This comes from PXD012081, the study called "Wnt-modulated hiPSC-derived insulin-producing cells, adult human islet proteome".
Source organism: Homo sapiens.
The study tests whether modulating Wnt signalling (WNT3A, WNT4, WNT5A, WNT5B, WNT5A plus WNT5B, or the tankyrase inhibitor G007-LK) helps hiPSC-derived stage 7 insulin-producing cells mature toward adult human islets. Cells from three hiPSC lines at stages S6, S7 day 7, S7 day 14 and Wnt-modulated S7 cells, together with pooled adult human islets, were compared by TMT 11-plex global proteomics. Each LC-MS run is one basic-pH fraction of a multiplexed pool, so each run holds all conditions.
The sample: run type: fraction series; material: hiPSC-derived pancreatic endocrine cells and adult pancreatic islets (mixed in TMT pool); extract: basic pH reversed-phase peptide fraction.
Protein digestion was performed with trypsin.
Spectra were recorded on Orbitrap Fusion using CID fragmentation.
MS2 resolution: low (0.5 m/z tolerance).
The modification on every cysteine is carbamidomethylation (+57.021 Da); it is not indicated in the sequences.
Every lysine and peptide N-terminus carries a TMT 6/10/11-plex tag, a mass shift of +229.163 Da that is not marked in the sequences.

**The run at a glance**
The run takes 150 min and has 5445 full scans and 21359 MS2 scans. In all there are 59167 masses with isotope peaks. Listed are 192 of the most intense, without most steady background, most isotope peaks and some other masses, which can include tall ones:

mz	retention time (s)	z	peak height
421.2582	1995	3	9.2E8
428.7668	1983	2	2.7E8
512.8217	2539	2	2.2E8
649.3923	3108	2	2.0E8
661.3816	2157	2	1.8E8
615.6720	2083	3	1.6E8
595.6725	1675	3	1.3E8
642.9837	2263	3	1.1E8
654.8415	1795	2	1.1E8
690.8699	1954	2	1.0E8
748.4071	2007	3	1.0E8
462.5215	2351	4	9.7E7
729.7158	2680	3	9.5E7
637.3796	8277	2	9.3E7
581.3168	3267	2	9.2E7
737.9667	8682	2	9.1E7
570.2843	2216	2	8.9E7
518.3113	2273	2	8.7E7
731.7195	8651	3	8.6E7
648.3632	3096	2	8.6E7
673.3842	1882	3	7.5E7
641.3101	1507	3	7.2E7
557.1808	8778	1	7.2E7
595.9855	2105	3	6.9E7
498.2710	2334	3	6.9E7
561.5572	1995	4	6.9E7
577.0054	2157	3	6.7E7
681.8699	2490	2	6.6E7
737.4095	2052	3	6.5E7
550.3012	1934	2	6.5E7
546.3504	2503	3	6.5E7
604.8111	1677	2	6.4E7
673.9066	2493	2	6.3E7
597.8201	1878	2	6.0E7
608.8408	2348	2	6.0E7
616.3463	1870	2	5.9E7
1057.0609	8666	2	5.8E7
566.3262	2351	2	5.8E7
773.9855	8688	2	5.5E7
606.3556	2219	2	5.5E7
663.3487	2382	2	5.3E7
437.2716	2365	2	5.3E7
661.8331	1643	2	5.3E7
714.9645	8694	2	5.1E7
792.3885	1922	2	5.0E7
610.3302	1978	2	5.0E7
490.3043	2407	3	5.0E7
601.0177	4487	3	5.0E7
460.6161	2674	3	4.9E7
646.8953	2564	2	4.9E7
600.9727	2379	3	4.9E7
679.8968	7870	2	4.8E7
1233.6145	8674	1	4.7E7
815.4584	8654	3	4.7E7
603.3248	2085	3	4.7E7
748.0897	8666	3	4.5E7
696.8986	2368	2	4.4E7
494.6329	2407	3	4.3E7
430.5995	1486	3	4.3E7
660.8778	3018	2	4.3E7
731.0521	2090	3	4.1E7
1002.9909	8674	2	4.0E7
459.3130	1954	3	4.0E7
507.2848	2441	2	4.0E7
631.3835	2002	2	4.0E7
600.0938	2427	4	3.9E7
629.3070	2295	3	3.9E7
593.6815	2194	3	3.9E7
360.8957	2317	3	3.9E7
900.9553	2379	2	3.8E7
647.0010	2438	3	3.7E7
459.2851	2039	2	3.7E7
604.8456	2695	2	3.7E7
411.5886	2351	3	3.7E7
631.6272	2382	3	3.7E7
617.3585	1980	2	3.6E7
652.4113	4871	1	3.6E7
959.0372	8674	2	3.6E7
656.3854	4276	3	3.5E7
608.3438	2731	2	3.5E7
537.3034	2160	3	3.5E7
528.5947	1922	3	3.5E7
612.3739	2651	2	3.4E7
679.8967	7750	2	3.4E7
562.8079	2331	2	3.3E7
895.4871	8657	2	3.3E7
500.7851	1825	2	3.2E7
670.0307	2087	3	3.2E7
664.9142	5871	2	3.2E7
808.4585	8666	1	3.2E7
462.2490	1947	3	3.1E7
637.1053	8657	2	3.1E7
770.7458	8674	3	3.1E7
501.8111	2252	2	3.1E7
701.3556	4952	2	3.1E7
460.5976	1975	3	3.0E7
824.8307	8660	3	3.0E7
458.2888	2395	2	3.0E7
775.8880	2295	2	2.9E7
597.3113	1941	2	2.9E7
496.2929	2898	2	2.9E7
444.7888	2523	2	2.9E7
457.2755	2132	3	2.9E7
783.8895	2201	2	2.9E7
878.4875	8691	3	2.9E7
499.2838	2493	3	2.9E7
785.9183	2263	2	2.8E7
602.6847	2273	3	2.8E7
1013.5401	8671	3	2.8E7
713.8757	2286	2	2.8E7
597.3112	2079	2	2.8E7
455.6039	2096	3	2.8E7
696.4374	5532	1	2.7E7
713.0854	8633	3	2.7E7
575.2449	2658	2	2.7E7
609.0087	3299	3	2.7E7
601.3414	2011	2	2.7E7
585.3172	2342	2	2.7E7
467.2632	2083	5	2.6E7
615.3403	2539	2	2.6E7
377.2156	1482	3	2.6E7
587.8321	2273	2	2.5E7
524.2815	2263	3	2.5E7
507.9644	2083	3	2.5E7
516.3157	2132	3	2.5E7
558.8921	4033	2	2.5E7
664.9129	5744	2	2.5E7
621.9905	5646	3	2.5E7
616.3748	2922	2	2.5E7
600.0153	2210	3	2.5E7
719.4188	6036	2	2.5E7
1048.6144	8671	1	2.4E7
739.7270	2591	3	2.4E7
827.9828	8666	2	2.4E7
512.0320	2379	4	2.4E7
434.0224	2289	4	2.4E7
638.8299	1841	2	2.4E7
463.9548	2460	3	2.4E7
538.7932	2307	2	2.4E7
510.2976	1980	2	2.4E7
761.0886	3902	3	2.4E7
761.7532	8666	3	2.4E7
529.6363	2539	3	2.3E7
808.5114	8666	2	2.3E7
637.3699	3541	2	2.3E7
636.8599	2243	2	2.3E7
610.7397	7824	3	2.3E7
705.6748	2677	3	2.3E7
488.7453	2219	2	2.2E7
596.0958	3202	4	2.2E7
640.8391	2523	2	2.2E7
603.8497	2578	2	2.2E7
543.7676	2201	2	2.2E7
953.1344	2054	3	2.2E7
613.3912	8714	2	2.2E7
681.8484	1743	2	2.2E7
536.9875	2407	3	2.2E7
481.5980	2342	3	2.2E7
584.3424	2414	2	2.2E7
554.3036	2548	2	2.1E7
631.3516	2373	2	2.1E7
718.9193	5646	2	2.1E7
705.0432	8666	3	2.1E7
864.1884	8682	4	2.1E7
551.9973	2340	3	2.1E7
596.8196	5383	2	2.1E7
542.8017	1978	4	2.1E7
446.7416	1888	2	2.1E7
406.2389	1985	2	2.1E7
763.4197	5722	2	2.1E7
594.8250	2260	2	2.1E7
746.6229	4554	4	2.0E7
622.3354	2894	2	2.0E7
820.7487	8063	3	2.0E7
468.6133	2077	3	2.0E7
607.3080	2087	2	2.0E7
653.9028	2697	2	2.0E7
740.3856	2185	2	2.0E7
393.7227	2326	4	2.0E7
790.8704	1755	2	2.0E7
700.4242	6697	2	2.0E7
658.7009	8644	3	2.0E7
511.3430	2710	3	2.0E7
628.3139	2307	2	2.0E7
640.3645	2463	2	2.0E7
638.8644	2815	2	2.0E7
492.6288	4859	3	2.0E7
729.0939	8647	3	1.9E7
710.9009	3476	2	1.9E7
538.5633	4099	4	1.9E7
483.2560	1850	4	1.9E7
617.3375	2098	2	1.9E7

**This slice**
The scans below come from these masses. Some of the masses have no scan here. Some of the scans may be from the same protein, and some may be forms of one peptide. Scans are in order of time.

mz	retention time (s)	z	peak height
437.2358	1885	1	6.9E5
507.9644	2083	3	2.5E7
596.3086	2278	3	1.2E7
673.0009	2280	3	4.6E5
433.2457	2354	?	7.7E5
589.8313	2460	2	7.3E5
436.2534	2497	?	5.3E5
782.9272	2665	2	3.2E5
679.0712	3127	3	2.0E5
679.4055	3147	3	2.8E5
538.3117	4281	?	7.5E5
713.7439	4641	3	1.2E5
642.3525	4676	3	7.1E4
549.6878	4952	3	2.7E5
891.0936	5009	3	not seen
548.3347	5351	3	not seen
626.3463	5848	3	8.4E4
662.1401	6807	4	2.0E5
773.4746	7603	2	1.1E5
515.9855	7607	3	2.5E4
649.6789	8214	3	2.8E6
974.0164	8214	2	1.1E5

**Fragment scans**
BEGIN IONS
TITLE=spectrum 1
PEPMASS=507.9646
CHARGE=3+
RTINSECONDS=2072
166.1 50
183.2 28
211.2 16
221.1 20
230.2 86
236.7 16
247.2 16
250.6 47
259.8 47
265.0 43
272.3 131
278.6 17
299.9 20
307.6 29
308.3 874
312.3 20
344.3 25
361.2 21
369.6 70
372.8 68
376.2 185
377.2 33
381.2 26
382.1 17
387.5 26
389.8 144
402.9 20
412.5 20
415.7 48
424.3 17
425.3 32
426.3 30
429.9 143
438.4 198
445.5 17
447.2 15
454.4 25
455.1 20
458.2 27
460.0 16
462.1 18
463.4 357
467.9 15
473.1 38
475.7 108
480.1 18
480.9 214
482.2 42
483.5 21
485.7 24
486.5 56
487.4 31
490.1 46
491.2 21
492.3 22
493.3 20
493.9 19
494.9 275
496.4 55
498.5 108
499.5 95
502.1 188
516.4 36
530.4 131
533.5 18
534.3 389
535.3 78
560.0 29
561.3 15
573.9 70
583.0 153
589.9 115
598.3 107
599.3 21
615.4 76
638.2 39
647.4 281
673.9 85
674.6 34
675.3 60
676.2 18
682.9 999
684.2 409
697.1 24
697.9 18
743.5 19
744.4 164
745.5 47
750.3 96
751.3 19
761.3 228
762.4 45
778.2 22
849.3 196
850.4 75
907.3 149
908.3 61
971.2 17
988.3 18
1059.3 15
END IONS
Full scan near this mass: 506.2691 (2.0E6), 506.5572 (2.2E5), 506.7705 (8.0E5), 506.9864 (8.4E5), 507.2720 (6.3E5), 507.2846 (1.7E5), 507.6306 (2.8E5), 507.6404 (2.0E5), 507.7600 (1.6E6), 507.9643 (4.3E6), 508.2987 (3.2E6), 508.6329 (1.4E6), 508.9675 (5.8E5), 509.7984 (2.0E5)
Fragment ions:
* 250.6 = b2++
* 308.3 = b3++
* 344.3 = b1
* 372.8 = y5++
* 376.2 = y1
* 377.2 = y1 isotope
* 389.8 = b4++
* 438.4 = b5++
* 454.4 = y6++
* 463.4 = y2
* 482.2 = b2-H2O
* 494.9 = b6++
* 502.1 = precursor-H2O+++
* 530.4 = b7++
* 534.3 = y3
* 535.3 = y3 isotope
* 573.9 = b8++
* 589.9 = y8++
* 598.3 = b3-NH3
* 599.3 = b3-NH3 isotope
* 615.4 = b3
* 647.4 = y4
* 744.4 = y5
* 745.5 = y5 isotope
* 761.3 = b4-NH3
* 762.4 = b4-NH3 isotope
Leading candidate: NRDYPLASK
Estimated confidence: 0.99

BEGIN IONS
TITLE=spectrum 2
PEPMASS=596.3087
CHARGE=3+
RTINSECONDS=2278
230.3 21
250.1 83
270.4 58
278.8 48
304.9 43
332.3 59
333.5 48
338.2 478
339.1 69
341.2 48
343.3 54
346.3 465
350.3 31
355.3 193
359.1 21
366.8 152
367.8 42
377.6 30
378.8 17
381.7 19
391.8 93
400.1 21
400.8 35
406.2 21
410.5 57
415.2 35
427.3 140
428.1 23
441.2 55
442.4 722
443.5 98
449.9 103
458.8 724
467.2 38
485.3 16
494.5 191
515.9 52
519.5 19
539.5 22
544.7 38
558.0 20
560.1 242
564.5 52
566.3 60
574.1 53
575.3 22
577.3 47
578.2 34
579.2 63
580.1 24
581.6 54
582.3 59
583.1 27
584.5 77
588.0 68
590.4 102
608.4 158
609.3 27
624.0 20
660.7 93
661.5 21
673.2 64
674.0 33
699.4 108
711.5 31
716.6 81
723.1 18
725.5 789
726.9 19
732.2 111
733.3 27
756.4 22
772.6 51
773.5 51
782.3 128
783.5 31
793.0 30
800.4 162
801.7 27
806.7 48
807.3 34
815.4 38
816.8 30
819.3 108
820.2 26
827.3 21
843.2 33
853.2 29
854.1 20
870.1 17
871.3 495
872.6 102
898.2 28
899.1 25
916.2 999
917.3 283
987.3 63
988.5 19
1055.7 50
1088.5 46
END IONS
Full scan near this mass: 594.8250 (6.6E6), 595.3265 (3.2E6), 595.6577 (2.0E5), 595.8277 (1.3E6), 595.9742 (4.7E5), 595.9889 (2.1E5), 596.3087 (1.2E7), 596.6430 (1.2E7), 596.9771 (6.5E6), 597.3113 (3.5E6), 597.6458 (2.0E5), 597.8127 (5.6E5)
Fragment ions:
* 338.2 = y2
* 343.3 = b1
* 366.8 = y5++
* 427.3 = b6-H2O++
* 442.4 = b2
* 443.5 = b2 isotope
* 458.8 = y7++
* 467.2 = y3
* 494.5 = y8++
* 544.7 = y9++
* 590.4 = precursor-H2O+++
* 660.7 = b10++
* 673.2 = y11++
* 699.4 = b4
* 716.6 = b11-H2O++
* 725.5 = b11++
* 732.2 = y5
* 733.3 = y5 isotope
* 782.3 = b5-H2O
* 783.5 = b5-H2O isotope
* 800.4 = b5
* 819.3 = y6
* 820.2 = y6 isotope
* 871.3 = b6
* 916.2 = y7
* 917.3 = y7 isotope
* 987.3 = y8
* 988.5 = y8 isotope
* 1088.5 = y9
Leading candidate: LVPCTAPSHQEYR
Estimated confidence: 0.99

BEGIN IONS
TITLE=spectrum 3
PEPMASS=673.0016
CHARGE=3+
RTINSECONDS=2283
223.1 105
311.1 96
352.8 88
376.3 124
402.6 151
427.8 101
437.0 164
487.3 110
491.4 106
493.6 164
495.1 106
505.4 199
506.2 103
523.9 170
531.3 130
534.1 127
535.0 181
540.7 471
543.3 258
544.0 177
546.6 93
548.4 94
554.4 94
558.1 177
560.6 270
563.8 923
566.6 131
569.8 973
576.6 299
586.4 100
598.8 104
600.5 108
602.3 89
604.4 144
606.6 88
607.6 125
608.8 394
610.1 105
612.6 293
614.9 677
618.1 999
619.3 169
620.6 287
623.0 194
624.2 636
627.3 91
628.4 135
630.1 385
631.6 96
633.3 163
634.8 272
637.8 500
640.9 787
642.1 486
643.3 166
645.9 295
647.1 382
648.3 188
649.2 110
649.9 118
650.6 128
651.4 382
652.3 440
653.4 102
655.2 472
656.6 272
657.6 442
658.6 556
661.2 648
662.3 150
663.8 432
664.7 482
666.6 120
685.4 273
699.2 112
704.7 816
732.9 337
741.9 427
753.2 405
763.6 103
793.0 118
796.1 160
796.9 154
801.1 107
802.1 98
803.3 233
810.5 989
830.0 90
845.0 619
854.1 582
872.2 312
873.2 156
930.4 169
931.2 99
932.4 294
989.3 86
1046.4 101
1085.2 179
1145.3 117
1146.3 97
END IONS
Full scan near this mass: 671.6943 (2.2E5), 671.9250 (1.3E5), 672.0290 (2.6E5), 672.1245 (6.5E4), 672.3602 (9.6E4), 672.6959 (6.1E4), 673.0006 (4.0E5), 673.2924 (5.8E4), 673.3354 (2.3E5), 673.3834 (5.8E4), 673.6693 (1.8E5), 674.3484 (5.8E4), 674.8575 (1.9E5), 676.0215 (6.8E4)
Fragment ions:
* 311.1 = y2
* 487.3 = b3-H2O
* 505.4 = b3
* 523.9 = b9++
* 540.7 = b14+++
* 543.3 = y10++
* 569.8 = b15+++
* 624.2 = b16+++
* 648.3 = y5
* 657.6 = y12++
* 685.4 = b12++
* 741.9 = b13++
* 803.3 = b6
* 810.5 = b14++
* 854.1 = b15++
* 872.2 = y7
* 873.2 = y7 isotope
* 932.4 = b7
* 1046.4 = b9
Leading candidate: TSSAQVEGGVHSLHSYE
Estimated confidence: 0.99

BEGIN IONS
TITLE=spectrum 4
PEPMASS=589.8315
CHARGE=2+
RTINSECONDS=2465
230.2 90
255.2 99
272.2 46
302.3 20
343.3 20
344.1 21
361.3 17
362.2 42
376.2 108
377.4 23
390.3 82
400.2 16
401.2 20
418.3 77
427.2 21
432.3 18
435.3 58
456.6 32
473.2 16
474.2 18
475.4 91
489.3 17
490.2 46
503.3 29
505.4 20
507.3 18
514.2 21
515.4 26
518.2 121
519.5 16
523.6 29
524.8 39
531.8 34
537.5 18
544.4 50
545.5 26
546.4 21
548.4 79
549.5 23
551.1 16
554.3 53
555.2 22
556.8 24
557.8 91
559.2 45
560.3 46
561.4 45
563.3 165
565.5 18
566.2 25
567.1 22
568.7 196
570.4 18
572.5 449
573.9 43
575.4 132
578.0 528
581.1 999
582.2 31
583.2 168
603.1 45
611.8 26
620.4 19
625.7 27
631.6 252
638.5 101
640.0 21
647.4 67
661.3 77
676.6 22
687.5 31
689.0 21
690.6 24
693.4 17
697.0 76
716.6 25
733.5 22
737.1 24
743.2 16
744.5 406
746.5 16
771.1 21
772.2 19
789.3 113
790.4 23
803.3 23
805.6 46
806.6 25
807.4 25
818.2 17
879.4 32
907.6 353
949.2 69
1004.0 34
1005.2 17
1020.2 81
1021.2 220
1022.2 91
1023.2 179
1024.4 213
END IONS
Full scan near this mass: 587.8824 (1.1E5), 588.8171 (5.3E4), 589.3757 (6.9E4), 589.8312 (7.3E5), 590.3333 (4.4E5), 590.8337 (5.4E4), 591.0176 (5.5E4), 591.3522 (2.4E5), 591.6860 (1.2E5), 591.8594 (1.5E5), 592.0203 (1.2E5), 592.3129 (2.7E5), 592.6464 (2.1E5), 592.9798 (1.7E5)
Fragment ions:
* 255.2 = y2-NH3
* 272.2 = y2
* 362.2 = a1
* 390.3 = b1
* 418.3 = y3-NH3
* 435.3 = y3
* 518.2 = b2
* 548.4 = y4
* 549.5 = y4 isotope
* 581.1 = precursor-H2O++
* 744.5 = b4
* 907.6 = b5
Leading candidate: CQIIYPR
Estimated confidence: 0.98

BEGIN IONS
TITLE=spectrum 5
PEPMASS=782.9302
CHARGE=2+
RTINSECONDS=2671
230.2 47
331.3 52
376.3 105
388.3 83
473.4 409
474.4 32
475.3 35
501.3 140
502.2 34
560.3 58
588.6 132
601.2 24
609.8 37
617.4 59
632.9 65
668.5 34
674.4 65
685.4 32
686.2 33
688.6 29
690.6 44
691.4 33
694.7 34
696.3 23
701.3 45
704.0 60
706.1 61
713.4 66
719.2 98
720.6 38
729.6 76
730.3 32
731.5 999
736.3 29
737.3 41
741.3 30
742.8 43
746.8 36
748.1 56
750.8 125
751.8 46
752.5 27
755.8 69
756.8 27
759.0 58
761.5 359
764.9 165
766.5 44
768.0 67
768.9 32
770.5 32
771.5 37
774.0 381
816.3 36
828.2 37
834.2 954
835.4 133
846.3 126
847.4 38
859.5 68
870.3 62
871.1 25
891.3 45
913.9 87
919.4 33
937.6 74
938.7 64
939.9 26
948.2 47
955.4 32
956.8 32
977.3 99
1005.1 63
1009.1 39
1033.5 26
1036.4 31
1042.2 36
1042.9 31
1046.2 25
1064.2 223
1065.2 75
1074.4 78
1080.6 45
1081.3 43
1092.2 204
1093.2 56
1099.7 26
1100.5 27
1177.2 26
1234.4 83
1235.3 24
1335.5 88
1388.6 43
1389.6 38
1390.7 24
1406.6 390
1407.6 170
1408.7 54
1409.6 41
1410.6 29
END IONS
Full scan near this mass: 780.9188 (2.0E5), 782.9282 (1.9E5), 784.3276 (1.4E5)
Fragment ions:
* 376.3 = y1
* 388.3 = b2
* 473.4 = y2 or a3
* 501.3 = b3
* 502.2 = b3 isotope
* 674.4 = y5
* 701.3 = b5-H2O
* 719.2 = b5
* 731.5 = y6
* 774.0 = precursor-H2O++
* 816.3 = b6-H2O
* 828.2 = y7-H2O
* 834.2 = b6
* 835.4 = b6 isotope
* 846.3 = y7
* 847.4 = y7 isotope
* 891.3 = b7
* 948.2 = b8
* 977.3 = y8
* 1064.2 = y9
* 1065.2 = y9 isotope
* 1074.4 = b10-H2O
* 1092.2 = b10
* 1093.2 = b10 isotope
* 1234.4 = y11
* 1235.3 = y11 isotope
Leading candidate: TGLSMDGGGSPK
Estimated confidence: 0.90

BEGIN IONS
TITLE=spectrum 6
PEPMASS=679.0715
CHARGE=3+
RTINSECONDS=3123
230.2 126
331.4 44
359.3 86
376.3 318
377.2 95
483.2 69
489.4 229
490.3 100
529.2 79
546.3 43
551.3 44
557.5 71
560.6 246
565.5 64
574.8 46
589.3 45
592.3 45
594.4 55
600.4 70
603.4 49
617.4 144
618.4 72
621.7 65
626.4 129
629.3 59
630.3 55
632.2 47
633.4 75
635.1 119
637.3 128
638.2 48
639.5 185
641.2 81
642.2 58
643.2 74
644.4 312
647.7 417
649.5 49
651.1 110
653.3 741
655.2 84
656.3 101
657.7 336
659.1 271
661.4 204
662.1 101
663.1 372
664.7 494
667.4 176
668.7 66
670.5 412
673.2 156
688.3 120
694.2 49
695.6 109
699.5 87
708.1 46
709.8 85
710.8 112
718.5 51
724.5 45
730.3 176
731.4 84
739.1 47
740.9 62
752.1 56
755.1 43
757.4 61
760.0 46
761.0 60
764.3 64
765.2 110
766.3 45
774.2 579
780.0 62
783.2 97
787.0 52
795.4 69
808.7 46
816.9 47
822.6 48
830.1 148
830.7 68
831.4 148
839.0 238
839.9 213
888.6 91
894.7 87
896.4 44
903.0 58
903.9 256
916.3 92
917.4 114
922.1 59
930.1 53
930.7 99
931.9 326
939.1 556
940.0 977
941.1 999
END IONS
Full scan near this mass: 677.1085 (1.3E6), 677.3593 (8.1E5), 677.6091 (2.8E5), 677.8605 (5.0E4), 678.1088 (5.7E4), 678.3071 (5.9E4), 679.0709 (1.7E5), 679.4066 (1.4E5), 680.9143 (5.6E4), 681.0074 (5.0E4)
Fragment ions:
* 359.3 = b1 or y1-NH3
* 376.3 = y1
* 377.2 = y1 isotope
* 489.4 = y2
* 490.3 = y2 isotope
* 560.6 = b6++
* 617.4 = y3
* 618.4 = y3 isotope
* 637.3 = y7++
* 644.4 = b8-H2O++ or b4-NH3
* 653.3 = b8++
* 661.4 = b4
* 673.2 = precursor-H2O+++
* 688.3 = y8++
* 709.8 = b9++
* 730.3 = y4
* 731.4 = y4 isotope
* 774.2 = b10++
* 839.0 = y11++
Leading candidate: ESNTTKGELQLK
Estimated confidence: 0.99

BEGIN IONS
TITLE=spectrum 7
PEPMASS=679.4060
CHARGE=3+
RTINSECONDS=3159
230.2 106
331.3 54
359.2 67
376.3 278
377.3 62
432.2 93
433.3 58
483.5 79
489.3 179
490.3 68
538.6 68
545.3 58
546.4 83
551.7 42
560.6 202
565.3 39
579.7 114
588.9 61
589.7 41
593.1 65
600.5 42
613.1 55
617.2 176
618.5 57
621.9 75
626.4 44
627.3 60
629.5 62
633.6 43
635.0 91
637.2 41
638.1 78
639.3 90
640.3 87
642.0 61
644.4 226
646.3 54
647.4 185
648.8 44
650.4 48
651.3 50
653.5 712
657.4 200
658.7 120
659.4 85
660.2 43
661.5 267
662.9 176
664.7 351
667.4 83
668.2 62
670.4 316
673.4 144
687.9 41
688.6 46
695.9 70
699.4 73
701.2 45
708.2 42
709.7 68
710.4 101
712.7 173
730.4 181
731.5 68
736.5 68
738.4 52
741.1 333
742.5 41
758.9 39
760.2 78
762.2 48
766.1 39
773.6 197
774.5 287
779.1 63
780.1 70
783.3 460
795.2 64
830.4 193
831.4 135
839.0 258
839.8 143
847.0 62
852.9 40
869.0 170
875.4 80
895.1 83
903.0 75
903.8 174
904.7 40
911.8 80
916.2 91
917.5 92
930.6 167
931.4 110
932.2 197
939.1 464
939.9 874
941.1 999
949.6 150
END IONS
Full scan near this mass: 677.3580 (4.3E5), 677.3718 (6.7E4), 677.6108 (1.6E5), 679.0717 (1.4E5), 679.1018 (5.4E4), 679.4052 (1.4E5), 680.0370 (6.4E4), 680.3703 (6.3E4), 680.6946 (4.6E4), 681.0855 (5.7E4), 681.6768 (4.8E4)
Fragment ions:
* 376.3 = y1
* 377.3 = y1 isotope
* 489.3 = y2
* 490.3 = y2 isotope
* 560.6 = b6++
* 644.4 = b4-NH3 or b8-H2O++
* 653.5 = b8++
* 661.5 = b4
* 673.4 = precursor-H2O+++
* 710.4 = b9++
* 730.4 = y4
* 731.5 = y4 isotope
* 762.2 = b5
* 839.0 = y11++
Leading candidate: ESNTTKGELQLK as its M+1 isotope
Estimated confidence: 0.99

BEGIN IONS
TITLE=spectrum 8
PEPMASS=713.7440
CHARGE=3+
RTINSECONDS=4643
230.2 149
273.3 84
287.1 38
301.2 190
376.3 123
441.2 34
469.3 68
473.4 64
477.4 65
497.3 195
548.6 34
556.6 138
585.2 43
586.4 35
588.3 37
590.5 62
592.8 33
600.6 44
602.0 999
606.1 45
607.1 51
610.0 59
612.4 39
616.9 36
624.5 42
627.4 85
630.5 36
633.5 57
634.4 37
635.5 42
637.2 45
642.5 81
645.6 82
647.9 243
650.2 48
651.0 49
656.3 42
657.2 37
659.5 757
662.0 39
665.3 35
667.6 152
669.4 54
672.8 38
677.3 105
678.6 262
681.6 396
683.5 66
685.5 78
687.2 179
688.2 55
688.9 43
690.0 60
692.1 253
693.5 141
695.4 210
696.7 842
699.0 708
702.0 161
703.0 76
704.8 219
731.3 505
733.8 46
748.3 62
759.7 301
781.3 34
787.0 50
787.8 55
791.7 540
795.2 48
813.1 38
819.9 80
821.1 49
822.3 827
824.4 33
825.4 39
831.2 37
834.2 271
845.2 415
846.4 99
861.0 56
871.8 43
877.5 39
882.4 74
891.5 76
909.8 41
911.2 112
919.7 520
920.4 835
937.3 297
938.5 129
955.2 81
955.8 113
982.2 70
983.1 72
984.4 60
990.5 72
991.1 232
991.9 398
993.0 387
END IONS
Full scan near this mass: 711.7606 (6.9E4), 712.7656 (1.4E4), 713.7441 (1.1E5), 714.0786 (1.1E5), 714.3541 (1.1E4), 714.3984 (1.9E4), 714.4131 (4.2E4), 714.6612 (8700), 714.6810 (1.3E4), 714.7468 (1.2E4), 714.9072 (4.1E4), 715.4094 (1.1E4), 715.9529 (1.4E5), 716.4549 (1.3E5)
Fragment ions:
* 301.2 = b1
* 376.3 = y1
* 497.3 = b3
* 602.0 = y9++
* 647.9 = b10++
* 659.5 = y10++
* 677.3 = y4
* 687.2 = b11-H2O++
* 696.7 = b11++
* 748.3 = y5
* 822.3 = b6 or y13++
* 845.2 = y6
* 920.4 = y15++
* 937.3 = b7
Leading candidate: APVPLDDSNRPASLTK
Estimated confidence: 0.99

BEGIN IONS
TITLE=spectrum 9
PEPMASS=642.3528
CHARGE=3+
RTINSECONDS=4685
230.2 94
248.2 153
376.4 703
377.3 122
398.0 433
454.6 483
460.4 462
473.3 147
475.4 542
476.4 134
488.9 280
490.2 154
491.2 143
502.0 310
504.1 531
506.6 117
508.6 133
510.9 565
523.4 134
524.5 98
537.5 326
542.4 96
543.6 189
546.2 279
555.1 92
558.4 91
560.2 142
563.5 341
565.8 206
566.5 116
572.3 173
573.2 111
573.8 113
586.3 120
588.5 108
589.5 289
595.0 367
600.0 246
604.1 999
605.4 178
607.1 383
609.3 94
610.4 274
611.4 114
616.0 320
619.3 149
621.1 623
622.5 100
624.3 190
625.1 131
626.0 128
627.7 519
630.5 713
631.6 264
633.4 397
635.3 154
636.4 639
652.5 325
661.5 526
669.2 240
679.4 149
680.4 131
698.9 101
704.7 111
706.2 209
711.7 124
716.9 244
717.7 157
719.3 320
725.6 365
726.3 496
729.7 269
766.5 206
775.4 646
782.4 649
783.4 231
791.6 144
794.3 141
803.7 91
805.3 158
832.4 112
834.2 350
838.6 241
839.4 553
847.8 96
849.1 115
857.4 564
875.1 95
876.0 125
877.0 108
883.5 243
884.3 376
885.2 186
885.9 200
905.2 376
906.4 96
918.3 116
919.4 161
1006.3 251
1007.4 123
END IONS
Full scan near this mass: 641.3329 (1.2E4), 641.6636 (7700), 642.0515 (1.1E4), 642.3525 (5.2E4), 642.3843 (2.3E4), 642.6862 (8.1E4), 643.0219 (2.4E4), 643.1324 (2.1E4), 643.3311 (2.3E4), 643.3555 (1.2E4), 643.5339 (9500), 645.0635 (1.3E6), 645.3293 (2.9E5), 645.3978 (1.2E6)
Fragment ions:
* 376.4 = y1
* 377.3 = y1 isotope
* 460.4 = b5++
* 475.4 = y2
* 476.4 = y2 isotope
* 504.1 = y7++
* 510.9 = b6++
* 546.2 = b7++
* 572.3 = y8++
* 604.1 = y3
* 636.4 = precursor-H2O+++
* 661.5 = b9++
* 669.2 = b3
* 719.3 = y4
* 726.3 = b10++
* 775.4 = b11++
* 782.4 = b4
* 783.4 = b4 isotope
* 834.2 = y5
* 905.2 = y6
* 906.4 = y6 isotope
* 919.4 = b5
* 1006.3 = y7
* 1007.4 = y7 isotope
Leading candidate: IYYIHTADDEVK
Estimated confidence: 0.99

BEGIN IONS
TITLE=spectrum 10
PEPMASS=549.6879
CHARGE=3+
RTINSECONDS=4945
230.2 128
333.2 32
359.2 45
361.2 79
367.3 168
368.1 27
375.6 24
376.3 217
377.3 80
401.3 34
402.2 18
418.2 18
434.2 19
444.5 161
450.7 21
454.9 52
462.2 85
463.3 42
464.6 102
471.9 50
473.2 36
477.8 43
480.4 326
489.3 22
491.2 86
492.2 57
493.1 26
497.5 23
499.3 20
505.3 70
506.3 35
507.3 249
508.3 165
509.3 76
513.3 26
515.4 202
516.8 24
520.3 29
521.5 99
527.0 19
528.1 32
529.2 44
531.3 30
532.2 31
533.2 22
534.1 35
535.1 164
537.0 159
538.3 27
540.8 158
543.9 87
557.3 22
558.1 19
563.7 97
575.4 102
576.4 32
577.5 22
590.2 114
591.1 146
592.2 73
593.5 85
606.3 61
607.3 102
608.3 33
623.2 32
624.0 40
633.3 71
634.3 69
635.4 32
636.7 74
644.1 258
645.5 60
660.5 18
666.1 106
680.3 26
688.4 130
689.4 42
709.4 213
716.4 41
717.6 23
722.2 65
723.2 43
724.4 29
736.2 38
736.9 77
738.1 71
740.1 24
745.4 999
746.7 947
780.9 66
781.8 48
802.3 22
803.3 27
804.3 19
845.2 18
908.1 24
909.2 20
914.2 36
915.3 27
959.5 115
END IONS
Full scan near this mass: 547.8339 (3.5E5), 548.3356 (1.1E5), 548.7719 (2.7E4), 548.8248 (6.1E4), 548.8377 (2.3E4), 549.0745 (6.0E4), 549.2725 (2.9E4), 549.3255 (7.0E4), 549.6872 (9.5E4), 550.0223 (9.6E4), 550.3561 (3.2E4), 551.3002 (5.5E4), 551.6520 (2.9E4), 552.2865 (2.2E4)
Fragment ions:
* 333.2 = a1
* 361.2 = b1
* 367.3 = y2++
* 376.3 = y1
* 462.2 = b2
* 480.4 = y4++
* 537.0 = y5++
* 543.9 = precursor-H2O+++
* 575.4 = b3
* 576.4 = b3 isotope
* 593.5 = y6++
* 644.1 = y7++
* 688.4 = b4
* 689.4 = b4 isotope
* 959.5 = y4
Leading candidate: MTILPEKK
Estimated confidence: 0.99

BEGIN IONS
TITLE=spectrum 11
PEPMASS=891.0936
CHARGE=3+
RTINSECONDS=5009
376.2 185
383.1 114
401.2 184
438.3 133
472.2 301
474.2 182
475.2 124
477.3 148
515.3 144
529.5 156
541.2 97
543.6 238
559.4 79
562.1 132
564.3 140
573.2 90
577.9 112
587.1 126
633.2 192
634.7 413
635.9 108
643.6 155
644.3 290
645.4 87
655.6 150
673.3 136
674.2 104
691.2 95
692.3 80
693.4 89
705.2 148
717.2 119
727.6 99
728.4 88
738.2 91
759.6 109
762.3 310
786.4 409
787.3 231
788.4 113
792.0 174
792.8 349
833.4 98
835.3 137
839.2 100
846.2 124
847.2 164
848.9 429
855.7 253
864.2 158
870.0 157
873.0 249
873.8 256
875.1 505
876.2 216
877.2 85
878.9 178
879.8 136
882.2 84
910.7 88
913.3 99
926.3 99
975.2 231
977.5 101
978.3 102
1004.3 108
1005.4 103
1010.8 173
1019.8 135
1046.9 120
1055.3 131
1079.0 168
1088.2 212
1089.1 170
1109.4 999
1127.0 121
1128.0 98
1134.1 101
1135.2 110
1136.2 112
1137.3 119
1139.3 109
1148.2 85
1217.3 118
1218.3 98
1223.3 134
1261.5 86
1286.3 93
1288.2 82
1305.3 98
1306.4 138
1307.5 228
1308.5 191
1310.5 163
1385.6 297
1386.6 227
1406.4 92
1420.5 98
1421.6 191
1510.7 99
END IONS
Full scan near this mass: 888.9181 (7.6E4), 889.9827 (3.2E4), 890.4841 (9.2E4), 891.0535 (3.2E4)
Fragment ions:
* 643.6 = b9++
* 693.4 = y13++
* 717.2 = y7
* 727.6 = b11++ or y20+++
* 738.2 = b4
* 792.8 = b12++
* 846.2 = y8
* 848.9 = b13++
* 875.1 = b5
* 876.2 = b5 isotope
* 913.3 = b14++
* 975.2 = y9
* 1010.8 = y19++
* 1079.0 = b17++
* 1088.2 = y10
* 1089.1 = y10 isotope
* 1217.3 = y11
* 1218.3 = y11 isotope
* 1286.3 = b9
* 1385.6 = y13
* 1386.6 = y13 isotope
Leading candidate: TCCSHPLSNPAELEESDALGVR
Estimated confidence: 0.99

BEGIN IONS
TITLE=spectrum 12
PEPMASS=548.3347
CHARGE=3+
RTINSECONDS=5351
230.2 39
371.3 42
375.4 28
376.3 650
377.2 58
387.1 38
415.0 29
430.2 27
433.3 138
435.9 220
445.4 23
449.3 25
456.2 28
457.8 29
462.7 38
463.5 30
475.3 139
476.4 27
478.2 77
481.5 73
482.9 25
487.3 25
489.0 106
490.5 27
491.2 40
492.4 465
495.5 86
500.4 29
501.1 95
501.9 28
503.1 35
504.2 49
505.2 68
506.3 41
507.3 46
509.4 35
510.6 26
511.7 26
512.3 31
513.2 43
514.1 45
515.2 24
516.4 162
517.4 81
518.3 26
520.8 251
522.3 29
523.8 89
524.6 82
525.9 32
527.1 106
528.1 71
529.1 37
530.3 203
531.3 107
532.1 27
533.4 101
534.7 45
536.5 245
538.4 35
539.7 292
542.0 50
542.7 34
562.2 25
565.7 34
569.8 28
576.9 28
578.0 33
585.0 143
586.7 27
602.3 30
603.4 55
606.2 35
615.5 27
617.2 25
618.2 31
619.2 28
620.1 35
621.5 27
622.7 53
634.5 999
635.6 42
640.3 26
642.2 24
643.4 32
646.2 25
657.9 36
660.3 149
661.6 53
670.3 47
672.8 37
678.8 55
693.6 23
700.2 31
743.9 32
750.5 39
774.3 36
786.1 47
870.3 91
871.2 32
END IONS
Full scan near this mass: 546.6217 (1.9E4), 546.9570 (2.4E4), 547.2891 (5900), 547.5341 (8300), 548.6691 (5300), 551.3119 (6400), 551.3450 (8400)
Fragment ions:
* 376.3 = y1
* 377.2 = y1 isotope
* 435.9 = b7++
* 475.3 = y2
* 476.4 = y2 isotope
* 492.4 = b8++
* 520.8 = b9++
* 585.0 = b10++
* 603.4 = y3
* 634.5 = b11++
* 660.3 = y4
* 670.3 = b5
* 870.3 = b7
* 871.2 = b7 isotope
Leading candidate: AAGLQAEIGQVK
Estimated confidence: 0.90

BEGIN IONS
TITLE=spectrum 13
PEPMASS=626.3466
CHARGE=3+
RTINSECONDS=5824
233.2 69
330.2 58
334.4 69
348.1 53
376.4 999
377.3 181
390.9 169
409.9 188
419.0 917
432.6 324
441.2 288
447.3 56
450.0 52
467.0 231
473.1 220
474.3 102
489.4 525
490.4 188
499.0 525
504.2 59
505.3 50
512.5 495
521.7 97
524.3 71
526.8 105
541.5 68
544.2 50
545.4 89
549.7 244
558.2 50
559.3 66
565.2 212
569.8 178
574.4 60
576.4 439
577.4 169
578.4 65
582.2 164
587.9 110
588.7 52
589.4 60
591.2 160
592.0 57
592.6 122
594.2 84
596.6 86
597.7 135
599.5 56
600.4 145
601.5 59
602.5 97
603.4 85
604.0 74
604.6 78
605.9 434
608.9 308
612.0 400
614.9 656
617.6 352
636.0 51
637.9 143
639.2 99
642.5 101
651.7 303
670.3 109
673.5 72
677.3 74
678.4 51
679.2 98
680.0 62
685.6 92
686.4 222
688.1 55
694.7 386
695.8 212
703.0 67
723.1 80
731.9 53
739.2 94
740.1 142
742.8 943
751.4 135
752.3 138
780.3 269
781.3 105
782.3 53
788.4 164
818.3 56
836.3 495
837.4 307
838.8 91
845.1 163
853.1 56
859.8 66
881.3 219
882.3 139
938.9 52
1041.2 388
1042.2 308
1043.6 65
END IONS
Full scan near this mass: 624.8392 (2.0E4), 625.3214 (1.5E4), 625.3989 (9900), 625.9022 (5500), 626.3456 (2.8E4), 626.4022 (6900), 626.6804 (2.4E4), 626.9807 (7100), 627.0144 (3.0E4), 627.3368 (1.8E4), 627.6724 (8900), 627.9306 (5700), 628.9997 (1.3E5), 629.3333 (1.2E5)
Fragment ions:
* 376.4 = y1
* 377.3 = y1 isotope
* 441.2 = b6++
* 473.1 = b2
* 489.4 = y2
* 490.4 = y2 isotope
* 499.0 = y6++
* 549.7 = y7++
* 558.2 = y3-H2O
* 559.3 = y3-NH3
* 569.8 = b8++
* 576.4 = y3
* 577.4 = y3 isotope
* 605.9 = y8++
* 651.7 = b9++
* 694.7 = b10++
* 703.0 = y10++
* 739.2 = y4
* 751.4 = b11++
* 780.3 = b5
* 781.3 = b5 isotope
* 836.3 = y5
* 837.4 = y5 isotope
* 881.3 = b6
* 882.3 = b6 isotope
Leading candidate: NEPPLTCPYSLK
Estimated confidence: 0.99

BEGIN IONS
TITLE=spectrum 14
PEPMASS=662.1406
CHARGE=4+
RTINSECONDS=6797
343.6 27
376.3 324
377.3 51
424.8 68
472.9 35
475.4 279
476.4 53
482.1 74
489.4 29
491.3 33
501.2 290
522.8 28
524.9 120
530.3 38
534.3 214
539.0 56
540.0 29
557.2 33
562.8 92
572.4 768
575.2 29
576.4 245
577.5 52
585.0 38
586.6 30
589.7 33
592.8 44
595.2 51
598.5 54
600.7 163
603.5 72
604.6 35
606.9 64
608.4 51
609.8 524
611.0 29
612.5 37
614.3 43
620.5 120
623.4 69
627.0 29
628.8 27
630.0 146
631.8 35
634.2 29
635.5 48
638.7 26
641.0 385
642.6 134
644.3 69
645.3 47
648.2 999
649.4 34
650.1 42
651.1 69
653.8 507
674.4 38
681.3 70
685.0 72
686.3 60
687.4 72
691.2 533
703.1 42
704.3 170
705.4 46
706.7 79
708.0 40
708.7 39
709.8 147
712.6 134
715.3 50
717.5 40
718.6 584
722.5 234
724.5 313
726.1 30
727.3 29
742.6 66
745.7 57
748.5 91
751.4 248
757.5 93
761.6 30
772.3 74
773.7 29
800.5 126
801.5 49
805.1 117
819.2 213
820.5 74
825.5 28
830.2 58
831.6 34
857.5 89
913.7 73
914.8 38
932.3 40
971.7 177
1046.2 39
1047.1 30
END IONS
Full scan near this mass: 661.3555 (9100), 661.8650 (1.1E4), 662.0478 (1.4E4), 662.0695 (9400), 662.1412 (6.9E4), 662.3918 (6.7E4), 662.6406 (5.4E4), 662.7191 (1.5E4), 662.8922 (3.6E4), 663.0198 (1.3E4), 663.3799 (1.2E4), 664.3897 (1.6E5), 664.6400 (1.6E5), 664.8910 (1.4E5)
Fragment ions:
* 376.3 = y1
* 377.3 = y1 isotope
* 475.4 = y2
* 476.4 = y2 isotope
* 491.3 = b2
* 501.2 = b9+++
* 534.3 = b10+++
* 572.4 = b6++ or b11+++
* 576.4 = y3
* 577.5 = y3 isotope
* 609.8 = b12+++
* 648.2 = b13+++
* 653.8 = b7++
* 691.2 = b14+++
* 704.3 = y4
* 705.4 = y4 isotope
* 722.5 = b8++
* 724.5 = b15+++
* 757.5 = b16+++
* 800.5 = b10++
* 857.5 = b11++
* 971.7 = b13++
Leading candidate: NFKPVVYHGVNLDQTVK
Estimated confidence: 0.99

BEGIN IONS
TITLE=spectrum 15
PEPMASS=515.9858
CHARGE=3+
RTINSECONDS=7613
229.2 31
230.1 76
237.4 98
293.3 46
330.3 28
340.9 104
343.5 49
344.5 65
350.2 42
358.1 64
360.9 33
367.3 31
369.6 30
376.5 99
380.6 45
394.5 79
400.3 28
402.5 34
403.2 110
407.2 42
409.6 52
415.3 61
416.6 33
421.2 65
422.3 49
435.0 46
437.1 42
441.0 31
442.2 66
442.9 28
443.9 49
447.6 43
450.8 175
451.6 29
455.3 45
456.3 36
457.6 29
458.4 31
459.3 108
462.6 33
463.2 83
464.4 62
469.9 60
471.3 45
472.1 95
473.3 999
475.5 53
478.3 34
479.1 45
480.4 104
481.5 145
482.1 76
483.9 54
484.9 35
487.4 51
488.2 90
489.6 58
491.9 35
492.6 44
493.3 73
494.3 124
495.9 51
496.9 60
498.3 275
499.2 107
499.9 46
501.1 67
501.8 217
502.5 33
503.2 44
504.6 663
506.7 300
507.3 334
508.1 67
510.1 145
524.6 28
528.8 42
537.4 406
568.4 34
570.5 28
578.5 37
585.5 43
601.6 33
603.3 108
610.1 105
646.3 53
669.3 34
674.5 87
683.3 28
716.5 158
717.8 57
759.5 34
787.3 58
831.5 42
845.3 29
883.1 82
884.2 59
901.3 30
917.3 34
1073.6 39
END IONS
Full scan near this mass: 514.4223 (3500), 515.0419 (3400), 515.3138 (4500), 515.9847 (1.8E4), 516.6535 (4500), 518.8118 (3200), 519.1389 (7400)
Fragment ions:
* 237.4 = y2++
* 376.5 = y1
* 463.2 = y6-H2O++
* 472.1 = y6++
* 473.3 = y2
* 510.1 = precursor-H2O+++
* 537.4 = b7++
* 603.3 = b3
* 716.5 = b4
* 831.5 = b5
Leading candidate: LIFIDNQPK
Estimated confidence: 0.99

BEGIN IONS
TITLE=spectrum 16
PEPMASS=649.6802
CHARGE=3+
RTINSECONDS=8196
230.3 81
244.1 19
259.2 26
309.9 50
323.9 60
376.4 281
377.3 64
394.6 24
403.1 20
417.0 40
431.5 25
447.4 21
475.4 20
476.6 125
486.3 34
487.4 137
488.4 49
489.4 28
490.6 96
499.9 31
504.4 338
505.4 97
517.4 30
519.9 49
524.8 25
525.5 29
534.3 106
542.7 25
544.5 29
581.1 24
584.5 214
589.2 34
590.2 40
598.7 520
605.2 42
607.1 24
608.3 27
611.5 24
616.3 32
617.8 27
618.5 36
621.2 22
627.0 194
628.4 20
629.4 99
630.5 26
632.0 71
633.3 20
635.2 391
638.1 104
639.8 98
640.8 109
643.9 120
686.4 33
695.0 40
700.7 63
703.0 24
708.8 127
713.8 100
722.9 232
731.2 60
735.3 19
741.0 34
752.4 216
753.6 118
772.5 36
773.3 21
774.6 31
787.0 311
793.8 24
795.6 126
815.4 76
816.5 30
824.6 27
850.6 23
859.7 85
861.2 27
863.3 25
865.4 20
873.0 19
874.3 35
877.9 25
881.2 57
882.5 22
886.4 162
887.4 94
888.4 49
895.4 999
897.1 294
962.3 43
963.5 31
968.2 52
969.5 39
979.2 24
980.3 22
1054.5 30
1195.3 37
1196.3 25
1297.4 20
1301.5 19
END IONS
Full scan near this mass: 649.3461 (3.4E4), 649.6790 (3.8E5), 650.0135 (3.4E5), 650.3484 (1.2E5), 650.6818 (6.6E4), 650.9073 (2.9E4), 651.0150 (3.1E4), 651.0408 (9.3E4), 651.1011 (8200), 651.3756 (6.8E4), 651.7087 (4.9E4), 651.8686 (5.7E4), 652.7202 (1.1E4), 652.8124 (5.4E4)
Fragment ions:
* 376.4 = y1
* 377.3 = y1 isotope
* 487.4 = y2-NH3
* 488.4 = y2-NH3 isotope
* 490.6 = b5++
* 504.4 = y2
* 505.4 = y2 isotope
* 517.4 = b2
* 534.3 = b6++
* 598.7 = b7++
* 618.5 = a3
* 629.4 = b3-NH3
* 630.5 = b3-NH3 isotope
* 639.8 = b8-H2O++
* 643.9 = precursor-H2O+++
* 713.8 = b9-H2O++ or b9-NH3++
* 752.4 = y4
* 753.6 = y4 isotope
Leading candidate: MREWFSETFQK
Estimated confidence: 0.99

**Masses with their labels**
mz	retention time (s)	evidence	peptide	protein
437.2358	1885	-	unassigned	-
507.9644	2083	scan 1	NRDYPLASK	IMPDH2 (or a close relative)
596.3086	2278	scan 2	LVPCTAPSHQEYR	FREM2
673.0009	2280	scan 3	TSSAQVEGGVHSLHSYE	IMPDH2
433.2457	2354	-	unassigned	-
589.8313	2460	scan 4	CQIIYPR	TRIP13
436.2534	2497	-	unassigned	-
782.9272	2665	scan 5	TGLSMDGGGSPK	FXYD2
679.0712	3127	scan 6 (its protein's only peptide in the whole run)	ESNTTKGELQLK	TPR (rests on one peptide)
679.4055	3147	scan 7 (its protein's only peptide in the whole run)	ESNTTKGELQLK as its M+1 isotope	TPR (rests on one peptide)
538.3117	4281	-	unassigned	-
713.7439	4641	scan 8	APVPLDDSNRPASLTK	BCLAF1
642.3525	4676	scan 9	IYYIHTADDEVK	FREM2
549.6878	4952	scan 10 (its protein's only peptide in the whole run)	MTILPEKK	SYT4 (rests on one peptide)
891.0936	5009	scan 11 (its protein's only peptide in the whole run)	TCCSHPLSNPAELEESDALGVR	IDI1 (rests on one peptide)
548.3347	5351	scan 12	AAGLQAEIGQVK	ERC1
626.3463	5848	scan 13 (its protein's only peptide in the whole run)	NEPPLTCPYSLK	SEC63 (rests on one peptide)
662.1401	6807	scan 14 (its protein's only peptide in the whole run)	NFKPVVYHGVNLDQTVK	C2orf76 (rests on one peptide)
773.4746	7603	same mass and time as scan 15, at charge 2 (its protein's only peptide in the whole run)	LIFIDNQPK	CNTNAP5 (rests on one peptide)
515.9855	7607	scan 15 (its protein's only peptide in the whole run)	LIFIDNQPK	CNTNAP5 (rests on one peptide)
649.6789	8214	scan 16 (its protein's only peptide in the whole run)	MREWFSETFQK	APOC1 (rests on one peptide)
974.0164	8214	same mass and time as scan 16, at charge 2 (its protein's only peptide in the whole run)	MREWFSETFQK	APOC1 (rests on one peptide)

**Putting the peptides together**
- Scans 1 and 3: 2 peptides of Inosine-5'-monophosphate dehydrogenase 2 (IMPDH2, P12268). These scans cover residues 230-238 and 494-510 of its 514 residues. 1 of the peptides could also come from a close relative.
- Scans 2 and 9: 2 peptides of FRAS1-related extracellular matrix protein 2 (FREM2, Q5SZK8). These scans cover residues 1492-1503 and 2815-2827 of its 3169 residues.